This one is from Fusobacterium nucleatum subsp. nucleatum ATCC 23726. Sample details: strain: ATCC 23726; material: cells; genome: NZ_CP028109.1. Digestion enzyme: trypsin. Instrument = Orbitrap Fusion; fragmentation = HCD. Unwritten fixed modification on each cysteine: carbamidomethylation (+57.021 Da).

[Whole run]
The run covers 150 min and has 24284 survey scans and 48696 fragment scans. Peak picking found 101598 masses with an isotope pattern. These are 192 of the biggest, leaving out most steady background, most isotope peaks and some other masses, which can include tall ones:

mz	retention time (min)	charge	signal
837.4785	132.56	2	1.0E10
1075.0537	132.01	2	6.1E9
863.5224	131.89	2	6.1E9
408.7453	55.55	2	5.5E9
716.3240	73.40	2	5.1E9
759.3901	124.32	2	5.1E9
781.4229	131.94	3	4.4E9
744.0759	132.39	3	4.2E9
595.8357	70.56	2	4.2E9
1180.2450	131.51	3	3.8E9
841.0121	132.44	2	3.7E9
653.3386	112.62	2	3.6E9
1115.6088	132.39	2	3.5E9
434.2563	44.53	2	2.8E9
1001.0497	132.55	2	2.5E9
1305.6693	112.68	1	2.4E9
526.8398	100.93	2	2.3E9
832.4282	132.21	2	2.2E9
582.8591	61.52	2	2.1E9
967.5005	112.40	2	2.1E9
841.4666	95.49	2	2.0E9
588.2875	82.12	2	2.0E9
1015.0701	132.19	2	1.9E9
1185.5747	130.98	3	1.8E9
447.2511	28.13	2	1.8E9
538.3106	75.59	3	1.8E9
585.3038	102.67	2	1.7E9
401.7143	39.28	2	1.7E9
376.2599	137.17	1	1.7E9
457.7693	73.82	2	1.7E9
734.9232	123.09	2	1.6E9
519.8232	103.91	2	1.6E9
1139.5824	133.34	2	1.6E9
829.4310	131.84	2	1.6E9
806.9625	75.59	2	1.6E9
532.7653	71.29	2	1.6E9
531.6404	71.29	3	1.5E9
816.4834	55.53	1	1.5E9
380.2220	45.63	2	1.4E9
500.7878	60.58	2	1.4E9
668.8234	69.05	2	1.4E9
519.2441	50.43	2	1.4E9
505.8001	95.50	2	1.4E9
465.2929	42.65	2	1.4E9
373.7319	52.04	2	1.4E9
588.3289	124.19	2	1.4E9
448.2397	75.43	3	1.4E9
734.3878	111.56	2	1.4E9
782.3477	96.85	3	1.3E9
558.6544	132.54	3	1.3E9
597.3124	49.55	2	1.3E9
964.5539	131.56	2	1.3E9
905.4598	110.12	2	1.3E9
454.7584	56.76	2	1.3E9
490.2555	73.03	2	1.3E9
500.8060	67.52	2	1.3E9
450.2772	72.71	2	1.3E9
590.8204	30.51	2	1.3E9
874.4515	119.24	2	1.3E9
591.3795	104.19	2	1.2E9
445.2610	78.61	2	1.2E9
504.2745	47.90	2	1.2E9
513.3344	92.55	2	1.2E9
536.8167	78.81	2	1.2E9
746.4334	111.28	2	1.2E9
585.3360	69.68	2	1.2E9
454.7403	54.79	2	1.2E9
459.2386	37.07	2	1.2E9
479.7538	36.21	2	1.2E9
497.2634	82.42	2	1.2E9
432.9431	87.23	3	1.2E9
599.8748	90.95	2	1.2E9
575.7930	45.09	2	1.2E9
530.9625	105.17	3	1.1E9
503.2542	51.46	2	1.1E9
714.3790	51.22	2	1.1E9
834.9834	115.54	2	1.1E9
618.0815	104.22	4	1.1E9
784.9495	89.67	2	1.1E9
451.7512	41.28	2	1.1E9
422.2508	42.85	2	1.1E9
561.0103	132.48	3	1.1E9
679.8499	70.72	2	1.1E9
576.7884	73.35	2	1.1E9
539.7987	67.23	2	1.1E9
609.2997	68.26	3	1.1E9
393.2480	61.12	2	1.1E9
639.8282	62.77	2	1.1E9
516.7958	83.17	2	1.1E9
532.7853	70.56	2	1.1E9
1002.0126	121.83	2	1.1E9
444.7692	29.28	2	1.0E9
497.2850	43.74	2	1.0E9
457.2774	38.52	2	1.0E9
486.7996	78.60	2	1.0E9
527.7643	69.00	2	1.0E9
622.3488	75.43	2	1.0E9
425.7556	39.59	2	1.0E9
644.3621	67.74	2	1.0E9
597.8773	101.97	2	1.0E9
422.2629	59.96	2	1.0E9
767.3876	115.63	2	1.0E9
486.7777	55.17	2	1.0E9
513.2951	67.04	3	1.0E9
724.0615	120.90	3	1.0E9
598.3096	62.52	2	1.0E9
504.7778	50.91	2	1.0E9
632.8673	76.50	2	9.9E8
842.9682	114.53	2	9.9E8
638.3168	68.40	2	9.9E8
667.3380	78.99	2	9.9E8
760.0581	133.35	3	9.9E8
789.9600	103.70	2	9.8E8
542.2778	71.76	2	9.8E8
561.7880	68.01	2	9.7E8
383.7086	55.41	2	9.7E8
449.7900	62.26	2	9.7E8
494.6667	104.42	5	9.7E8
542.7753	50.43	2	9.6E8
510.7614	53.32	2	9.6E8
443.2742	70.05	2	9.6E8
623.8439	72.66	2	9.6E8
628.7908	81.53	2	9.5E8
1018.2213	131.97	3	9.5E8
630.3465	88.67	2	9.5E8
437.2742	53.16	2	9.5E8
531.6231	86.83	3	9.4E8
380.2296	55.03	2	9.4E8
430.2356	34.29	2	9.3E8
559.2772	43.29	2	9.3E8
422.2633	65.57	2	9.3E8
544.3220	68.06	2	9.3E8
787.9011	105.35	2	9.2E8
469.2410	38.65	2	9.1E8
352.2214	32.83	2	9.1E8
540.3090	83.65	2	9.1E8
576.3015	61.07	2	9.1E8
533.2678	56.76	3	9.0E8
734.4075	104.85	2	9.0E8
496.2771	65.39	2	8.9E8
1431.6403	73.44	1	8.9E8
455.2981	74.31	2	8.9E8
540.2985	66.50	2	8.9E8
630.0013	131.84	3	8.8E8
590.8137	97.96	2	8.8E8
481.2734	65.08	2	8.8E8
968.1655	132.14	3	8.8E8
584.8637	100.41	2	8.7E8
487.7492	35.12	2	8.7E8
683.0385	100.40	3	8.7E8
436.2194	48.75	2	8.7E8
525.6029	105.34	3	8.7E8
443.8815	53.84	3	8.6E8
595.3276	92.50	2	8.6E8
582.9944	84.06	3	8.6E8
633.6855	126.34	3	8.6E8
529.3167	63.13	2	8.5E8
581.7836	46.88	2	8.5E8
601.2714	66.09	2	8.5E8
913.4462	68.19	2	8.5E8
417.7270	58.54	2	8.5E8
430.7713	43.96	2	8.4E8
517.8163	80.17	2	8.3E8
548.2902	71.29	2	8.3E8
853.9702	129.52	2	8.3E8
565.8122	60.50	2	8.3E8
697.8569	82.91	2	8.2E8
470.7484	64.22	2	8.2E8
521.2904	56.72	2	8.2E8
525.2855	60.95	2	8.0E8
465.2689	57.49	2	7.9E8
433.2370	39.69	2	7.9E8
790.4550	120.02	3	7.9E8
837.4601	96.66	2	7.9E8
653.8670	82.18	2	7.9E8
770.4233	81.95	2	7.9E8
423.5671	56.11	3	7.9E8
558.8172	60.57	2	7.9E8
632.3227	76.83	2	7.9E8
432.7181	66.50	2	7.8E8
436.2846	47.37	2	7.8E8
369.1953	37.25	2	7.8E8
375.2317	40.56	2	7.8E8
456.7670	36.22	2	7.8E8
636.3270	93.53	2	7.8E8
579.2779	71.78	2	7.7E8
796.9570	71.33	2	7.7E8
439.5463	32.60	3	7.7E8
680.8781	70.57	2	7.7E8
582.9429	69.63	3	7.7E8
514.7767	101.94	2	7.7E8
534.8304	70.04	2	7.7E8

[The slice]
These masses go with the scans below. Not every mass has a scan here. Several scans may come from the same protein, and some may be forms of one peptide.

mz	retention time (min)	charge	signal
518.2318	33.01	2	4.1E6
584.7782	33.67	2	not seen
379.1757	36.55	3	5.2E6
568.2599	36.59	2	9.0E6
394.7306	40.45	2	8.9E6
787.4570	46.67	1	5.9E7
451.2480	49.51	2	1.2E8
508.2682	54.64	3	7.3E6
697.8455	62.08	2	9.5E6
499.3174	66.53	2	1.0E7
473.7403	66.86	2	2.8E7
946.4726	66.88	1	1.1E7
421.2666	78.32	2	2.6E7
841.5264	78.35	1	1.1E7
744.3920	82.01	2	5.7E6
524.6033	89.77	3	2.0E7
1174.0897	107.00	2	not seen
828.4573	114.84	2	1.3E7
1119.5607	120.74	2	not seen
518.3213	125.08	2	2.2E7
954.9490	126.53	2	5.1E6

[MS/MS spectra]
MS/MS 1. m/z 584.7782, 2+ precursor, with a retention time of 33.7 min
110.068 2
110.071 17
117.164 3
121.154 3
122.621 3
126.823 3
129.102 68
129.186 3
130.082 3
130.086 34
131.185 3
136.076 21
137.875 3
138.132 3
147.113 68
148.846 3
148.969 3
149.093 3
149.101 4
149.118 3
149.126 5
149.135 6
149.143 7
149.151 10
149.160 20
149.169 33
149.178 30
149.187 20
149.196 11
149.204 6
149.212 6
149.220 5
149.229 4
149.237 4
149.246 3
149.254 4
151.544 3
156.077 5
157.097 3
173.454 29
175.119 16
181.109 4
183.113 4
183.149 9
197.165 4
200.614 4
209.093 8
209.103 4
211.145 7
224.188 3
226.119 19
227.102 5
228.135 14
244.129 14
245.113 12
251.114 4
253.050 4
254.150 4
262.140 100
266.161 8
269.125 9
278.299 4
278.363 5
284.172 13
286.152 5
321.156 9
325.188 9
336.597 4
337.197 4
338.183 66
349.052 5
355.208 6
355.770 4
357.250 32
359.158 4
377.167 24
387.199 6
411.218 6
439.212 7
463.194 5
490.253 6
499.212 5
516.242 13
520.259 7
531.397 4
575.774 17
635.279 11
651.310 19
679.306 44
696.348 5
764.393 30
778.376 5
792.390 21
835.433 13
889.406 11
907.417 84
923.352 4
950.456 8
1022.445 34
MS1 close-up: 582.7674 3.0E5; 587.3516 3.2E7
Fragment annotation: 129.102 y1-H2O, 130.086 y1-NH3, 136.076 immonium Y, 147.113 y1, 244.129 y2-H2O, 245.113 y2-NH3, 262.140 y2, 269.125 b2-NH3, 286.152 b2, 359.158 y3-H2O, 377.167 y3, 387.199 a3, 490.253 y4, 499.212 b4-NH3, 516.242 b4, 520.259 y8(2+), 575.774 prec-H2O(2+), 651.310 a5, 679.306 b5, 764.393 a6, 792.390 b6, 889.406 b7-H2O, 907.417 b7, 1022.445 b8
Peptide call: ERETYIDDK
Confidence: confident

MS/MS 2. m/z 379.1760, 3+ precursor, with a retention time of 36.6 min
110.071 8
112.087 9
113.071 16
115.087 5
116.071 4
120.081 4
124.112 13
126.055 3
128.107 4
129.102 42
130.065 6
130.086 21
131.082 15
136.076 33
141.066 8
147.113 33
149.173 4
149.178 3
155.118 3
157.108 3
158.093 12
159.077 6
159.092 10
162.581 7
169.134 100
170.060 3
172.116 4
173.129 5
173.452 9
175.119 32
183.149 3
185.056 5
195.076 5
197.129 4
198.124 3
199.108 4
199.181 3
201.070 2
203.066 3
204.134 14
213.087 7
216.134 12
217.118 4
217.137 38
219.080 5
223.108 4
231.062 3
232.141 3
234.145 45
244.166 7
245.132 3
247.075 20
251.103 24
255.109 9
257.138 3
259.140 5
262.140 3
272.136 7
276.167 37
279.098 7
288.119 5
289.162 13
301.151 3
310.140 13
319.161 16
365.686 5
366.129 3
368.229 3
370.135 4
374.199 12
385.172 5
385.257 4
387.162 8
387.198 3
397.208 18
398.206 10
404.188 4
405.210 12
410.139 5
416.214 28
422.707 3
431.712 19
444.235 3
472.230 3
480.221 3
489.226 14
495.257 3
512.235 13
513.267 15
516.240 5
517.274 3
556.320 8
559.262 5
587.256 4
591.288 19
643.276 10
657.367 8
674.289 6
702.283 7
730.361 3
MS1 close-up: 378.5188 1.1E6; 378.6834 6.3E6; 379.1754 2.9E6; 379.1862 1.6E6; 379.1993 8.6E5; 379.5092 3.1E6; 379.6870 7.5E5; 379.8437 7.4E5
Fragment annotation: 112.087 immonium R-NH3, 131.082 a2, 141.066 b2-H2O, 157.108 y1-H2O, 158.093 y1-NH3, 159.077 b2, 159.092 immonium W, 175.119 y1, 259.140 y2-NH3, 276.167 y2, 365.686 y5-NH3(2+), 374.199 y5(2+), 387.162 int(DDR), 387.198 y3-H2O, 405.210 y3, 422.707 y6-H2O(2+), 431.712 y6(2+), 472.230 int(RWE), 480.221 y7-H2O(2+), 489.226 y7(2+), 587.256 int(DRWE), 591.288 y4, 730.361 y5-NH3
Peptide call: GTDDRWETR
Confidence: confident

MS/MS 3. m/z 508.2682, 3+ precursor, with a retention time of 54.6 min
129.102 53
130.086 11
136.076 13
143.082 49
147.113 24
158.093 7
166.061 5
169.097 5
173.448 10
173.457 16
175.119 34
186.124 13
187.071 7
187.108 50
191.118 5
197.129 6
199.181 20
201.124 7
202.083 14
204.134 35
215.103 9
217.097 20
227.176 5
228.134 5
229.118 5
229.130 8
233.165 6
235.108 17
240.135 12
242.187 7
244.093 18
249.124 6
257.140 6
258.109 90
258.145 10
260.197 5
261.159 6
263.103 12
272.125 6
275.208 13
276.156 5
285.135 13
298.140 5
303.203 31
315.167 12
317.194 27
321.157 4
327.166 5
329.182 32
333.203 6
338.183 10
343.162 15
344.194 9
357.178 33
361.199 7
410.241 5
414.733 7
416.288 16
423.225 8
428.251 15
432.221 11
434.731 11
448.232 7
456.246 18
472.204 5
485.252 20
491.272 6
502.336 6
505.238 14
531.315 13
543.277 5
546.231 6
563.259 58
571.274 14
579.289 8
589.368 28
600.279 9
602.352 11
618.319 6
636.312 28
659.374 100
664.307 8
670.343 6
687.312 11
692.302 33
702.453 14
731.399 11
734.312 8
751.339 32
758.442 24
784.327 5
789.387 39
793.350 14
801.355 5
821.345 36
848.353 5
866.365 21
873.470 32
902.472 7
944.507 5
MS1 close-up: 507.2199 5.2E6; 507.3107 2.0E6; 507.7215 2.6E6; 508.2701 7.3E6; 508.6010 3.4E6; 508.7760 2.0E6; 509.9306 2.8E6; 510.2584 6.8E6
Fragment annotation: 129.102 y1-H2O, 130.086 y1-NH3, 147.113 y1, 275.208 y2, 333.203 a3, 361.199 b3, 448.232 b4, 502.336 y4, 546.231 b5-NH3, 563.259 b5, 589.368 y5, 664.307 a6, 692.302 b6, 702.453 y6, 793.350 a7, 821.345 b7
Peptide call: RGFSDEEISNLKK
Confidence: confident
Probable co-eluting peptide: AADVGADLVGK/2 at m/z 508.28, with 143.082 b2, 204.134 y2, 258.109 b3, 303.203 y3, 357.178 b4, 416.288 y4, 531.315 y5, 602.352 y6, 659.374 y7, 758.442 y8, 873.470 y9, 944.507 y10

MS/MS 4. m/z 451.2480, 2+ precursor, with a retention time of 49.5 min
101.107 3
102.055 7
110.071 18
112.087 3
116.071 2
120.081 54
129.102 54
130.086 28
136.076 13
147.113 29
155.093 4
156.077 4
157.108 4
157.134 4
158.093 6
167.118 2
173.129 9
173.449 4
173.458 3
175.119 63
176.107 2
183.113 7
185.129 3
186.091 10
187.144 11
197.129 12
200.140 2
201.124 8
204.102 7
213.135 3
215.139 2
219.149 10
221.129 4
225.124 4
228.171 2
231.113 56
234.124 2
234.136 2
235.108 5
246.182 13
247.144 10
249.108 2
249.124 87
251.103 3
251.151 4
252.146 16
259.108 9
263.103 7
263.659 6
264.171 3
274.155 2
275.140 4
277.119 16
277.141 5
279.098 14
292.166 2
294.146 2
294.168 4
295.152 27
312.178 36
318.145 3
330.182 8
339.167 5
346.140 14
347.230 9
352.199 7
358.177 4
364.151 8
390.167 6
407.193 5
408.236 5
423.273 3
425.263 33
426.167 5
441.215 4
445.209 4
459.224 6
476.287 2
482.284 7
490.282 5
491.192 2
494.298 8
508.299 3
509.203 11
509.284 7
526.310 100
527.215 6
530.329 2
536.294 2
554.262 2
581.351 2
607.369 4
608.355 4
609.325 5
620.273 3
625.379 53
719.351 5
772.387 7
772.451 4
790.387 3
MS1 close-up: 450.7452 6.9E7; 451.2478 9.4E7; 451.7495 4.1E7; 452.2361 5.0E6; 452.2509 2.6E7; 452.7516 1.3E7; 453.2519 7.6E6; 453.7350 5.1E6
Fragment annotation: 102.055 a1, 110.071 immonium H, 112.087 immonium R-NH3, 120.081 immonium F, 157.108 y1-H2O, 158.093 y1-NH3, 173.129 int(VT-CO), 175.119 y1, 183.113 int(VT-H2O), 187.144 int(TI-CO), 197.129 int(TI-H2O), 201.124 int(VT), 215.139 int(TI), 219.149 int(FV-CO), 247.144 int(FV), 249.124 a2, 251.151 int(IH), 259.108 b2-H2O, 263.659 y4(2+), 277.119 b2, 294.168 y2-H2O, 295.152 y2-NH3, 312.178 y2, 352.199 int(TIH), 358.177 b3-H2O, 408.236 y3-NH3, 425.263 y3, 459.224 b4-H2O, 508.299 y4-H2O, 509.284 y4-NH3, 526.310 y4, 607.369 y5-H2O, 608.355 y5-NH3, 625.379 y5, 772.451 y6
Peptide call: EFVTIHR
Confidence: confident
Probable co-eluting peptide: KYDFTVK/2 at m/z 450.75, with 147.113 y1, 246.182 y2, 292.166 b2, 347.230 y3, 407.193 b3, 494.298 y4, 554.262 b4, 609.325 y5, 772.387 y6

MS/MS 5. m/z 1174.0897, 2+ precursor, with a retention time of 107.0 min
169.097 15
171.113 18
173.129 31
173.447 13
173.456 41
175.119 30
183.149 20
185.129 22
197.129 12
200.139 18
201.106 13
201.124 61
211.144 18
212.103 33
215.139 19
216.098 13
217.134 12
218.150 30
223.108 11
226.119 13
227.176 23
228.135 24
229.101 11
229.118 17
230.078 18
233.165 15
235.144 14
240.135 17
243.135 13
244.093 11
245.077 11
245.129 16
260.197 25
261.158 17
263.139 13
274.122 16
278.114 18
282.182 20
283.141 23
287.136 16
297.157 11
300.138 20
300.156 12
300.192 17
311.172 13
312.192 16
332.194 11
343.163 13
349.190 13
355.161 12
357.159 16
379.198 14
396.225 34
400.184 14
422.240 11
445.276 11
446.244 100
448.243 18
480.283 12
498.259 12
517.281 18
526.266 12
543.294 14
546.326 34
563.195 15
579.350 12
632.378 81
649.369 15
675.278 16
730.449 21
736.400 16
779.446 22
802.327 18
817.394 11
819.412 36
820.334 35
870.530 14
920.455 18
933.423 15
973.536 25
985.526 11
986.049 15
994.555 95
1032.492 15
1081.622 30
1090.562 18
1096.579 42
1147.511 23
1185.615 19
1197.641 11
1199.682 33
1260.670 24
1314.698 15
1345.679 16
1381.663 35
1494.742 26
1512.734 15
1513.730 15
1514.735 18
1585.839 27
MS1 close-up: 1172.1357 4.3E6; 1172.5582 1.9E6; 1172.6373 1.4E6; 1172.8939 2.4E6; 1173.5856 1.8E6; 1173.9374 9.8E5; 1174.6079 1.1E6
Fragment annotation: 260.197 y2, 546.326 y5, 563.195 b6, 730.449 y7, 802.327 b8-H2O, 820.334 b8, 933.423 b9, 1032.492 b10, 1147.511 b11, 1199.682 y11, 1314.698 y12
Peptide call: ASSDSDKEIVDPMQIAISQAIK at M+1
Confidence: leaning

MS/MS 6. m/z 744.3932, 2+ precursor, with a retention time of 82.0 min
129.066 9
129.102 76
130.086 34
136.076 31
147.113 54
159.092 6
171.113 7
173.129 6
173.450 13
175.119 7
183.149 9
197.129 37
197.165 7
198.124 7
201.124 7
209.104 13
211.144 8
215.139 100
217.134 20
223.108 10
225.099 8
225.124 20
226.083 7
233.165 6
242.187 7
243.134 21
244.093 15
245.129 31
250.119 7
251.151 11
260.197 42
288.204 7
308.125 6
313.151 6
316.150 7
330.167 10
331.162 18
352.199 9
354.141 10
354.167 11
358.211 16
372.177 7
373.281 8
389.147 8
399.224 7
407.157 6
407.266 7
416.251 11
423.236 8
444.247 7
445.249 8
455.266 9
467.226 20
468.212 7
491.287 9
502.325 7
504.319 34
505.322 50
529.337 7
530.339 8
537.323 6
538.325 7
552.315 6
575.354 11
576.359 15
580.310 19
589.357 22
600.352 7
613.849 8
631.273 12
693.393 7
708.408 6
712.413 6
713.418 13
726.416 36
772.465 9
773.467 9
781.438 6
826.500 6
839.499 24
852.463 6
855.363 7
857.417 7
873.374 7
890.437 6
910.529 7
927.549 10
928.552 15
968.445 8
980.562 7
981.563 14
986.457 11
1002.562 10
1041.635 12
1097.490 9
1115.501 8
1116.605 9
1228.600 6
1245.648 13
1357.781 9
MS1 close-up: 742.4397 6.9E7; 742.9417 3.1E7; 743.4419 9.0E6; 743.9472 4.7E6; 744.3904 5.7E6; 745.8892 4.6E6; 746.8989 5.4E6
Fragment annotation: 129.102 y1-H2O, 130.086 y1-NH3, 136.076 immonium Y, 147.113 y1, 215.139 a2, 225.124 b2-H2O, 242.187 y2-H2O, 243.134 b2, 260.197 y2, 330.167 int(SEL), 354.141 int(HSE), 354.167 b3-H2O, 372.177 b3, 373.281 y3, 389.147 int(ENY-H2O), 407.157 int(ENY), 467.226 int(LHSE), 468.212 b4-H2O, 502.325 y4, 589.357 y5, 631.273 b5-H2O, 708.408 y6-H2O, 726.416 y6, 839.499 y7, 968.445 b8-H2O, 986.457 b8, 1002.562 y8, 1097.490 b9-H2O, 1115.501 b9, 1116.605 y9, 1245.648 y10
Peptide call: EIENYLHSELLK
Confidence: confident

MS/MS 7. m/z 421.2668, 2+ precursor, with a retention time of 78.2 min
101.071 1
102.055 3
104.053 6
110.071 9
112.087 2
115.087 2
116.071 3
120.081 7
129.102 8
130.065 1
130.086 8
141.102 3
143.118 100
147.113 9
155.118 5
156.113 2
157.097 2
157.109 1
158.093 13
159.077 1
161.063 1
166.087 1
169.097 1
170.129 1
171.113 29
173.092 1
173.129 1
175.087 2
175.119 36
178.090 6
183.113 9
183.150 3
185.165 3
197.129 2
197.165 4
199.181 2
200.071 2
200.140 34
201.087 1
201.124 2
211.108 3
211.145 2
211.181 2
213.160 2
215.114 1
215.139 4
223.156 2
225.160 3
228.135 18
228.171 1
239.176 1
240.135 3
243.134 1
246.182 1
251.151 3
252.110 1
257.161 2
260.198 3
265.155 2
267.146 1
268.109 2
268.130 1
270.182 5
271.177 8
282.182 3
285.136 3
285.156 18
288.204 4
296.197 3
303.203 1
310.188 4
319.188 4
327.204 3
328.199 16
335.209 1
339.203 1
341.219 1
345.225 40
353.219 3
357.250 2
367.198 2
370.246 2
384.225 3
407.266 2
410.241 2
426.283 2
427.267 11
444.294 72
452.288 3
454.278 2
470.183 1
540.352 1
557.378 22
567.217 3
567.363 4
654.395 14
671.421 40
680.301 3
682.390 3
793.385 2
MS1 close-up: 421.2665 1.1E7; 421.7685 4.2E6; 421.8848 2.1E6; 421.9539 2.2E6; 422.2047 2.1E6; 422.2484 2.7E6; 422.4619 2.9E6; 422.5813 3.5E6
Fragment annotation: 112.087 immonium R-NH3, 129.102 int(VG-CO), 143.118 a2, 157.097 int(VG), 157.109 y1-H2O, 158.093 y1-NH3, 171.113 b2, 175.119 y1, 185.165 int(IV-CO), 200.140 int(LN-CO), 213.160 int(IV), 228.135 int(LN), 257.161 a3, 267.146 b3-H2O, 268.130 b3-NH3, 270.182 int(IVG), 271.177 y2-NH3, 285.156 b3, 288.204 y2, 327.204 int(NIV), 328.199 y3-NH3, 341.219 int(LNI), 345.225 y3, 384.225 int(NIVG), 426.283 y4-H2O, 427.267 y4-NH3, 444.294 y4, 540.352 y5-NH3, 557.378 y5, 654.395 y6-NH3, 671.421 y6
Peptide call: GLNIVGLR
Confidence: confident

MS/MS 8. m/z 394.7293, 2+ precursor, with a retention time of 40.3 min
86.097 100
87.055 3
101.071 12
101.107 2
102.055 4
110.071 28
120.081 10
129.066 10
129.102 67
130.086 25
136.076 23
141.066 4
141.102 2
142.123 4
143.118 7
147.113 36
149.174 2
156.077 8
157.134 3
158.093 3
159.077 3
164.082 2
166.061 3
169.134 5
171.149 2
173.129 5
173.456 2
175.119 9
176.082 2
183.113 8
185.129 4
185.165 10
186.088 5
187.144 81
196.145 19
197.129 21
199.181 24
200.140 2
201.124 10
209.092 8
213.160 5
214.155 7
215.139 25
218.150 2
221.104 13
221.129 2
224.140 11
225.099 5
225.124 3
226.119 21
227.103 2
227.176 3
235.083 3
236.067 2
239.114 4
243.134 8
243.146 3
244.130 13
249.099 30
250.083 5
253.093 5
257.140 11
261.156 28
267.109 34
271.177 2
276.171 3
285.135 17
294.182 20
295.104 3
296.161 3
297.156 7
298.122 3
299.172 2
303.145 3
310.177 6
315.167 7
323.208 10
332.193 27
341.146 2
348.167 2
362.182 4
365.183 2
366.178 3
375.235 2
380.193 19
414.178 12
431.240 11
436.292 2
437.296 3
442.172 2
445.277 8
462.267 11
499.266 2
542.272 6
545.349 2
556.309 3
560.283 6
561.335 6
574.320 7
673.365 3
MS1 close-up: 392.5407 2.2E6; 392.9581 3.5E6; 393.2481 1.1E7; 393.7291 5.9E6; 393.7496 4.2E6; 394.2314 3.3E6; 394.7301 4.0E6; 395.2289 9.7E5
Fragment annotation: 86.097 immonium L/I, 87.055 immonium N, 101.107 immonium K, 102.055 immonium E, 129.102 y1-H2O, 130.086 y1-NH3, 147.113 y1, 187.144 a2, 197.129 b2-H2O, 215.139 b2, 243.146 y2-H2O, 244.130 y2-NH3, 261.156 y2, 299.172 int(IAN), 315.167 y3-NH3, 332.193 y3, 445.277 y4, 556.309 y5-H2O, 574.320 y5
Peptide call: TLEIANK
Confidence: confident

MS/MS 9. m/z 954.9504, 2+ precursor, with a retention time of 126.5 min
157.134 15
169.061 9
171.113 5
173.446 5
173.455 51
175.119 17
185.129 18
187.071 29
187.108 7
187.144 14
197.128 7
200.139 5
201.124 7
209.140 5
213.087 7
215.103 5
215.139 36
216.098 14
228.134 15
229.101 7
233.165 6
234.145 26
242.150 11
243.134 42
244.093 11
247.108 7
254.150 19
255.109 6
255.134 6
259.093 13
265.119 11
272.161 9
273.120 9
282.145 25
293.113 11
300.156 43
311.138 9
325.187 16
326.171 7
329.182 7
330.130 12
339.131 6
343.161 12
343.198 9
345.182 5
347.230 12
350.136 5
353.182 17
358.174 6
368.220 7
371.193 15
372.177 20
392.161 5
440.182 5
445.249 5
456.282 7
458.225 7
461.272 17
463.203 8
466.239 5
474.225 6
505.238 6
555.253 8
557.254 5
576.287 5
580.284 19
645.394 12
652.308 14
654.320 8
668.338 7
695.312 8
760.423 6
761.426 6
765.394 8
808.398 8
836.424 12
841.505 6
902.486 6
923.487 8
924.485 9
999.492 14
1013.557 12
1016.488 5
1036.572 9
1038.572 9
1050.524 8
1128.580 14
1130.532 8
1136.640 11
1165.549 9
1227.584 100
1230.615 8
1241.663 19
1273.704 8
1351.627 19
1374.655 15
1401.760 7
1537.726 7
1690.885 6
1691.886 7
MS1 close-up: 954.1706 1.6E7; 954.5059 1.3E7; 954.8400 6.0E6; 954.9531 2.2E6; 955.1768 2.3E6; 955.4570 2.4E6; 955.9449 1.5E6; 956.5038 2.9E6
Fragment annotation: 175.119 y1, 215.139 a2, 243.134 b2, 273.120 y2-NH3, 372.177 b3, 440.182 int(EYF), 463.203 int(PMYA), 505.238 y4, 557.254 y9-NH3(2+), 576.287 int(PMYAL), 652.308 y5, 765.394 y6, 836.424 y7, 999.492 y8, 1130.532 y9, 1227.584 y10, 1374.655 y11, 1537.726 y12
Peptide call: LEEYFPMYALFQSDR
Confidence: confident
Probable co-eluting peptide: EGLALTNGTQALTSTGAHVLYDAINLSK/3 at m/z 953.51, with 187.071 b2, 234.145 y2, 300.156 b3, 347.230 y3, 371.193 b4, 461.272 y4, 645.394 y6, 760.423 y7, 923.487 y8, 1036.572 y9

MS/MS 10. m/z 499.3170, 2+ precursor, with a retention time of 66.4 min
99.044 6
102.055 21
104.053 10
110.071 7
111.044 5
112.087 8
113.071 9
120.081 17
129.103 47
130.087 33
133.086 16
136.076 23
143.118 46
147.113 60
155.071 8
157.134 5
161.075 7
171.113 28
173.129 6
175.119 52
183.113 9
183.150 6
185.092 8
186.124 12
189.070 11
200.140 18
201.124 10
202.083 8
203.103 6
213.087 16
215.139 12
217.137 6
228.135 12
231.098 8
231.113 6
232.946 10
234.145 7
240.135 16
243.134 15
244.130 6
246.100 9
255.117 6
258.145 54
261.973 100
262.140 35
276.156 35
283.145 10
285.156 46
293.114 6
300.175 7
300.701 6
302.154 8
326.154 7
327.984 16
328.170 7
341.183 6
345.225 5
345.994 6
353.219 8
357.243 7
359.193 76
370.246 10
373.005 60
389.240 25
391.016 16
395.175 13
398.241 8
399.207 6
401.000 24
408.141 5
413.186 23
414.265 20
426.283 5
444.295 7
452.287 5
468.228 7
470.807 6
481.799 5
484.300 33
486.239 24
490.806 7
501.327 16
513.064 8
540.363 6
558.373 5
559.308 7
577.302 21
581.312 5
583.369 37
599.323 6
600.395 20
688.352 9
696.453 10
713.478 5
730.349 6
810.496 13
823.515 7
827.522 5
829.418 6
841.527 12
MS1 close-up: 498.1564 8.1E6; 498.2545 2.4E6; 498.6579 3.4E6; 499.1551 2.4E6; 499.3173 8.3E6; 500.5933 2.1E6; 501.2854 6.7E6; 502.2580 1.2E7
Relative to scan 7, the neutral mass is about 156.10 Da heavier. Shared peaks include that scan's b2, b3 and y1. Moved by the same mass: scan 7's y3 to 501.327 (y4 here), y4 to 600.395 (y5 here), y5 to 713.478 (y6 here), y6 to 827.522 (y7 here).
Fragment annotation: 112.087 immonium R-NH3, 143.118 a2, 171.113 b2, 175.119 y1, 285.156 b3, 300.701 y5(2+), 357.243 y6(2+), 370.246 a4, 398.241 b4, 414.265 y7(2+), 426.283 int(VGLR), 470.807 y8(2+), 484.300 y4-NH3, 490.806 prec-NH3(2+), 501.327 y4, 583.369 y5-NH3, 600.395 y5, 696.453 y6-NH3, 713.478 y6, 810.496 y7-NH3, 823.515 b8, 827.522 y7
Peptide call: GLNIVGLRR
Confidence: confident

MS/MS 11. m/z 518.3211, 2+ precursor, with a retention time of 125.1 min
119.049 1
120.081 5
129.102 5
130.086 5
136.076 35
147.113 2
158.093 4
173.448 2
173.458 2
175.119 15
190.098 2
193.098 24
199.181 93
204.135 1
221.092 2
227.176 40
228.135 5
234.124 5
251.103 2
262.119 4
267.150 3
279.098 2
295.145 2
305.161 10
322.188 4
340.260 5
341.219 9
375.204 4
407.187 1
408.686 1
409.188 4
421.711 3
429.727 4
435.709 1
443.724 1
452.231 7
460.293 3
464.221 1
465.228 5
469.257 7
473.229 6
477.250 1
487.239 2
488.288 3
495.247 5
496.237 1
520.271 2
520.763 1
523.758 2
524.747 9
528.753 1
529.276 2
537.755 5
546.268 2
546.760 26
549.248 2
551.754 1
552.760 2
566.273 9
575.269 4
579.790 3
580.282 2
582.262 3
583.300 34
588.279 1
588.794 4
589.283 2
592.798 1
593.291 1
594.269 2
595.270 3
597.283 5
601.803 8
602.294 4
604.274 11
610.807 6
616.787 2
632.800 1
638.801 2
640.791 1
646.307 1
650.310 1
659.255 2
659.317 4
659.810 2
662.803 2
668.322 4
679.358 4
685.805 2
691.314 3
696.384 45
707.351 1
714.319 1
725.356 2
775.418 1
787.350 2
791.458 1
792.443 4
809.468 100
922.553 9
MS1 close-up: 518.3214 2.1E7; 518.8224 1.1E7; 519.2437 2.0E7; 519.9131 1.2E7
Fragment annotation: 120.081 immonium F, 158.093 y1-NH3, 175.119 y1, 199.181 a2, 227.176 b2, 228.135 int(LN), 234.124 int(NF-CO), 262.119 int(NF), 267.150 int(FF-CO), 295.145 int(FF), 305.161 y2-NH3, 322.188 y2, 340.260 b3, 341.219 int(LLN), 375.204 int(LNF), 409.188 int(NFF), 452.231 y3-NH3, 469.257 y3, 488.288 int(LLNF), 566.273 y4-NH3, 583.300 y4, 679.358 y5-NH3, 696.384 y5, 792.443 y6-NH3, 809.468 y6, 922.553 y7
Peptide call: LILLNFFR
Confidence: confident

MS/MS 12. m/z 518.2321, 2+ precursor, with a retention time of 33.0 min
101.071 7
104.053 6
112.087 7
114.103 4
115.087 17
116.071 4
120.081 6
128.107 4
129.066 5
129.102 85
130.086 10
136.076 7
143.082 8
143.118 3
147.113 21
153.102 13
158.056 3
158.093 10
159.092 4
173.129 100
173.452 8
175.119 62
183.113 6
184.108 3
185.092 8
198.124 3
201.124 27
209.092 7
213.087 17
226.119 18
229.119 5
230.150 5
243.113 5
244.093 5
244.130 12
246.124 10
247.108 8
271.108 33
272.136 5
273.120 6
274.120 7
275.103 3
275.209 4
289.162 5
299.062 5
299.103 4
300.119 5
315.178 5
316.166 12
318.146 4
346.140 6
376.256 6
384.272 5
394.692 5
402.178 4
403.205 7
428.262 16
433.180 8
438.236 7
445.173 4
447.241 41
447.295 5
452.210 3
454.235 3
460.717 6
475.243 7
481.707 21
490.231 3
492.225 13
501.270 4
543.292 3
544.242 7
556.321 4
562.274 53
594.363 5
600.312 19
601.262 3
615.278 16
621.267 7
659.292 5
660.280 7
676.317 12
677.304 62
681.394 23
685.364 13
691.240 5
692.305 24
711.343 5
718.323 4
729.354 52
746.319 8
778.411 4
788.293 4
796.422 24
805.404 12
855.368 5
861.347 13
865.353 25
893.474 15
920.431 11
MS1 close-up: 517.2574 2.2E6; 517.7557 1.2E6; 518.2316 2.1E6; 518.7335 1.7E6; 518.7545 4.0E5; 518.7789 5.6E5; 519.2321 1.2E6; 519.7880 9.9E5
Fragment annotation: none made
Peptide call: none found

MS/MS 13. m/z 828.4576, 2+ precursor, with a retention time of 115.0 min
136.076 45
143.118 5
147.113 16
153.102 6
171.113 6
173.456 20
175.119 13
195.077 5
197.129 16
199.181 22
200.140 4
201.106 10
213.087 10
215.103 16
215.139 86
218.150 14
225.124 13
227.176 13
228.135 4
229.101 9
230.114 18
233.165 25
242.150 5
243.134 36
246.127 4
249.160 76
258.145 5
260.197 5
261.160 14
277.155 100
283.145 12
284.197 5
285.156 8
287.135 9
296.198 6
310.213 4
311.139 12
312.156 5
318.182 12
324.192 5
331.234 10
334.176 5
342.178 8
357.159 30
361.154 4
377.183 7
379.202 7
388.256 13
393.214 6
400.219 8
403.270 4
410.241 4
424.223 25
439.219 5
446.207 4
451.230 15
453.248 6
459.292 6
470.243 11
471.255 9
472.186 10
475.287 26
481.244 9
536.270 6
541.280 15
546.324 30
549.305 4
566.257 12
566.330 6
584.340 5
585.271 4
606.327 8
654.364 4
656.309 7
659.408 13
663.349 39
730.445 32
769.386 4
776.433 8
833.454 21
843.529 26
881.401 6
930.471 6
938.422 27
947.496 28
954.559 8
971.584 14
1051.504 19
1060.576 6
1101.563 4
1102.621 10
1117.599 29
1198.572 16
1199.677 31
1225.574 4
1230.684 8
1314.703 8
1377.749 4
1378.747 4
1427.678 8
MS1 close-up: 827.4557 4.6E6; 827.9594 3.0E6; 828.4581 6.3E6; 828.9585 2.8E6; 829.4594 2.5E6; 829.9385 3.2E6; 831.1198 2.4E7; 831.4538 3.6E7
Fragment annotation: 147.113 y1, 215.139 a2, 225.124 b2-H2O, 243.134 b2, 260.197 y2, 287.135 int(SQA), 312.156 int(VDP), 324.192 b3-H2O, 331.234 y3, 357.159 int(PMQ), 400.219 int(AISQ), 439.219 b4-H2O, 459.292 y4, 470.243 int(PMQI), 472.186 int(DPMQ), 536.270 b5-H2O, 541.280 int(PMQIA), 546.324 y5, 654.364 int(PMQIAI), 659.408 y6, 730.445 y7, 843.529 y8, 954.559 y9-NH3, 971.584 y9, 1102.621 y10, 1199.677 y11, 1314.703 y12
Peptide call: EIVDPMQIAISQAIK
Confidence: confident
Probable co-eluting peptide: IYFIGINGIGMSGLAK/2 at m/z 827.46, with 218.150 y2, 277.155 b2, 388.256 y4, 424.223 b3, 475.287 y5, 606.327 y6, 663.349 y7, 776.433 y8, 833.454 y9, 947.496 y10, 1060.576 y11, 1117.599 y12, 1230.684 y13, 1377.749 y14

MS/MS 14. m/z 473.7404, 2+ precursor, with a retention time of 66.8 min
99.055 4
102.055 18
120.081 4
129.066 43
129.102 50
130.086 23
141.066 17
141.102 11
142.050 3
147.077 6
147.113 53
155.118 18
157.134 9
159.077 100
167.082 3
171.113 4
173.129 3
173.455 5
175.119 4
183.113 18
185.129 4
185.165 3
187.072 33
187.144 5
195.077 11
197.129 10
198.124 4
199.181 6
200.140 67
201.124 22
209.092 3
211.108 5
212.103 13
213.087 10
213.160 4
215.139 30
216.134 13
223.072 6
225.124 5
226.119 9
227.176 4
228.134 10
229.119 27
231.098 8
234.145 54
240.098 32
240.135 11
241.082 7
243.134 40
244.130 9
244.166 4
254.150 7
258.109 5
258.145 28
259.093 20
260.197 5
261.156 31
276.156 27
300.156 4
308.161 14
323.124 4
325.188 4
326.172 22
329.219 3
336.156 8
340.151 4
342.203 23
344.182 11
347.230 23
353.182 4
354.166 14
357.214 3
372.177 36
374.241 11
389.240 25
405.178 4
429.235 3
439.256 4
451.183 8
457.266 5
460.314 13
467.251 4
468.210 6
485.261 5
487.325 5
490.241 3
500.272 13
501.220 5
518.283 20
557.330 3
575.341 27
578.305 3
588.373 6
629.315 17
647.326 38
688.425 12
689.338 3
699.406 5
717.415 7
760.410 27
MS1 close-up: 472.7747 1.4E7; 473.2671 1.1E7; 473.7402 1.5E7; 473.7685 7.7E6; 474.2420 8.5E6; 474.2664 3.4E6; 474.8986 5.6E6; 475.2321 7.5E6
Fragment annotation: 102.055 immonium E, 129.102 y1-H2O, 130.086 y1-NH3, 147.113 y1, 159.077 a2, 187.072 b2, 258.145 y2-H2O, 276.156 y2, 300.156 b3, 354.166 int(LEE-H2O), 372.177 int(LEE), 389.240 y3, 485.261 int(LEEL), 500.272 y4-H2O, 501.220 int(EELE), 518.283 y4, 629.315 y5-H2O, 647.326 y5, 760.410 y6
Peptide call: DALEELEK
Confidence: confident
Probable co-eluting peptide: NIETLINK/2 at m/z 472.77, with 228.134 b2, 261.156 y2, 374.241 y3, 487.325 y4, 588.373 y5, 717.415 y6

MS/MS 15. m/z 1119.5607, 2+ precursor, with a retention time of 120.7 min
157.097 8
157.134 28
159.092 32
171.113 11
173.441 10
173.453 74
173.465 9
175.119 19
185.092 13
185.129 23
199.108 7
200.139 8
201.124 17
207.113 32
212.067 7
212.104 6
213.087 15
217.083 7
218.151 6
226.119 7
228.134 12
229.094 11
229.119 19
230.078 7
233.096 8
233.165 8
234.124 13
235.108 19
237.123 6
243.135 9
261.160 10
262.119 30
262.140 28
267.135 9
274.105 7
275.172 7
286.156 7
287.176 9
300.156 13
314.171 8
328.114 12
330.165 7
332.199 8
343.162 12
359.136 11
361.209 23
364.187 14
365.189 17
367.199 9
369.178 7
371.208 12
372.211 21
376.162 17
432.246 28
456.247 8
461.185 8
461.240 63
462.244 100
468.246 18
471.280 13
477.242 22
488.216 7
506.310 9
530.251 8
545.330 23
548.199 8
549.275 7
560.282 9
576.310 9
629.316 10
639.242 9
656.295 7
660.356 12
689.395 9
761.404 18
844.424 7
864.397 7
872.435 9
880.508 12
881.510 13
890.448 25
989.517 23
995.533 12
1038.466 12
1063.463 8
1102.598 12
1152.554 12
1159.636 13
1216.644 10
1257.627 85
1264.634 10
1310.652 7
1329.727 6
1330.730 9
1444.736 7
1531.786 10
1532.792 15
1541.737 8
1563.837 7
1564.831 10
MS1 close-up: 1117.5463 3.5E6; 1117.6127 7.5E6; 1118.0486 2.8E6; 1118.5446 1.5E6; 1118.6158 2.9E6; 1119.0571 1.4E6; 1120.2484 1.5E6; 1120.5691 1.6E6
Fragment annotation: 157.134 a2, 185.129 b2, 262.140 y2, 300.156 int(DLA), 330.165 int(VET), 332.199 b3, 343.162 int(DLN), 361.209 y3, 376.162 int(FNN), 432.246 y4, 456.247 int(DLNL), 545.330 y5, 560.282 b5, 660.356 y6, 761.404 y7, 872.435 y8-H2O, 890.448 y8, 989.517 y9, 1102.598 y10, 1216.644 y11, 1329.727 y12, 1330.730 y12 M+1, 1531.786 y14, 1532.792 y14 M+1
Peptide call: AIFNNFSDLNLVETDLAVDK
Confidence: fairly confident

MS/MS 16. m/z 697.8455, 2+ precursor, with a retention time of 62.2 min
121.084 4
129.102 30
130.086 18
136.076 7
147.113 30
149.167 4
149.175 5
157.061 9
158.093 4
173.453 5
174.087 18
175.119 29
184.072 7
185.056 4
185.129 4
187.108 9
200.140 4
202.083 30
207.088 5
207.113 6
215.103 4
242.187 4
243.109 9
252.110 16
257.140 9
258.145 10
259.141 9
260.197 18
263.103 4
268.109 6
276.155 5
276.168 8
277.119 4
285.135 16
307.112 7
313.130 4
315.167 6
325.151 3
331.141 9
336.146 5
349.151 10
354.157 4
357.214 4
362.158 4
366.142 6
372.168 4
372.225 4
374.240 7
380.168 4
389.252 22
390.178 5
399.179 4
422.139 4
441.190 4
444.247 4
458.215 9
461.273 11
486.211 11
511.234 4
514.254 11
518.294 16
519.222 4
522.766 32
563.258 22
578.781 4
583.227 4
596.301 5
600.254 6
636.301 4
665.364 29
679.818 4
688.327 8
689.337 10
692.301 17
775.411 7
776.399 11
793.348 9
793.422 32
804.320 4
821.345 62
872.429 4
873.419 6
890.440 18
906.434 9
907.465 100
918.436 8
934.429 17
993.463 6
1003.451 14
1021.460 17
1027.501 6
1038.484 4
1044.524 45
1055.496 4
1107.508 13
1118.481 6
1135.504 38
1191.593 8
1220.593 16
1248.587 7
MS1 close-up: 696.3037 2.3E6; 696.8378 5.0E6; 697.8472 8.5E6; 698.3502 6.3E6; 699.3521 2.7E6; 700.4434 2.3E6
Compared with scan 3, the neutral mass is about 128.11 Da lighter. Recurring here: that scan's b5, b6, b7 and y1. Moved by the same mass: that scan's y4 to 374.240 (y3 here), y5 to 461.273 (y4 here).
Fragment annotation: 129.102 y1-H2O, 130.086 y1-NH3, 147.113 y1, 242.187 y2-H2O, 260.197 y2, 315.167 int(ISN), 357.214 y3-NH3, 374.240 y3, 444.247 y4-NH3, 461.273 y4, 511.234 b9(2+), 563.258 b5, 689.337 prec-NH3(2+), 692.301 b6, 793.348 a7, 804.320 b7-NH3, 821.345 b7, 906.434 a8, 934.429 b8, 993.463 a9, 1003.451 b9-H2O, 1021.460 b9, 1107.508 a10, 1118.481 b10-NH3, 1135.504 b10, 1220.593 y11-H2O, 1248.587 b11
Peptide call: RGFSDEEISNLK
Confidence: fairly confident
Probable co-eluting peptide: NSFHNQFELTR/2 at m/z 696.84, with 175.119 y1, 202.083 b2, 276.168 y2, 349.151 b3, 389.252 y3, 486.211 b4, 518.294 y4, 600.254 b5, 665.364 y5, 793.422 y6, 907.465 y7, 1044.524 y8, 1191.593 y9

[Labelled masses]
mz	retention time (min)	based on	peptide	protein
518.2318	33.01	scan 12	no label	-
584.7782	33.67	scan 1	ERETYIDDK	Uncharacterized protein (D5RDP4)
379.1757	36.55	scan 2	GTDDRWETR	lpxA
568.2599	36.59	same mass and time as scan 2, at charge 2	GTDDRWETR	lpxA
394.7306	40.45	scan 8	TLEIANK	Uncharacterized protein (D5RDP4)
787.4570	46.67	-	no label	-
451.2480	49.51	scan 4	EFVTIHR	lpxA
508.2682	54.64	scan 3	RGFSDEEISNLKK	lpxA
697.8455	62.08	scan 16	RGFSDEEISNLK	lpxA
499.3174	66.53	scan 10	GLNIVGLRR	lpxA
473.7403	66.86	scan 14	DALEELEK	lpxA
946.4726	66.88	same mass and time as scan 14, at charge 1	DALEELEK	lpxA
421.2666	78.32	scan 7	GLNIVGLR	lpxA
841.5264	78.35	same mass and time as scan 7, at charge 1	GLNIVGLR	lpxA
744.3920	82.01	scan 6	EIENYLHSELLK	Uncharacterized protein (D5RDP4)
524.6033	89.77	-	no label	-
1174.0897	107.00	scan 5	ASSDSDKEIVDPMQIAISQAIK at M+1 (uncertain)	Uncharacterized protein (D5RDP4), if the peptide is right
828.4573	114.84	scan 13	EIVDPMQIAISQAIK	Uncharacterized protein (D5RDP4)
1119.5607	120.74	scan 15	AIFNNFSDLNLVETDLAVDK	Uncharacterized protein (D5RDP4)
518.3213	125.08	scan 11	LILLNFFR	Uncharacterized protein (D5RDP4)
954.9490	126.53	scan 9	LEEYFPMYALFQSDR	Uncharacterized protein (D5RDP4)

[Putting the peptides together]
- Scans 1, 6, 8, 9, 11, 13 and 15: 7 peptides of Uncharacterized protein (HMPREF0397_1329, D5RDP4). These scans cover residues 170-189, 199-213, 221-235, 252-258, 310-317, 525-536 and 574-582 of its 602 residues. Scan 5 may belong here too.
- Scans 2, 3, 4, 7, 10, 14 and 16: 7 peptides of Acyl-[acyl-carrier-protein]--UDP-N-acetylglucosamine O-acyltransferase (lpxA, Q8RFU2). These scans cover residues 90-105, 191-212 and 226-233 of its 257 residues.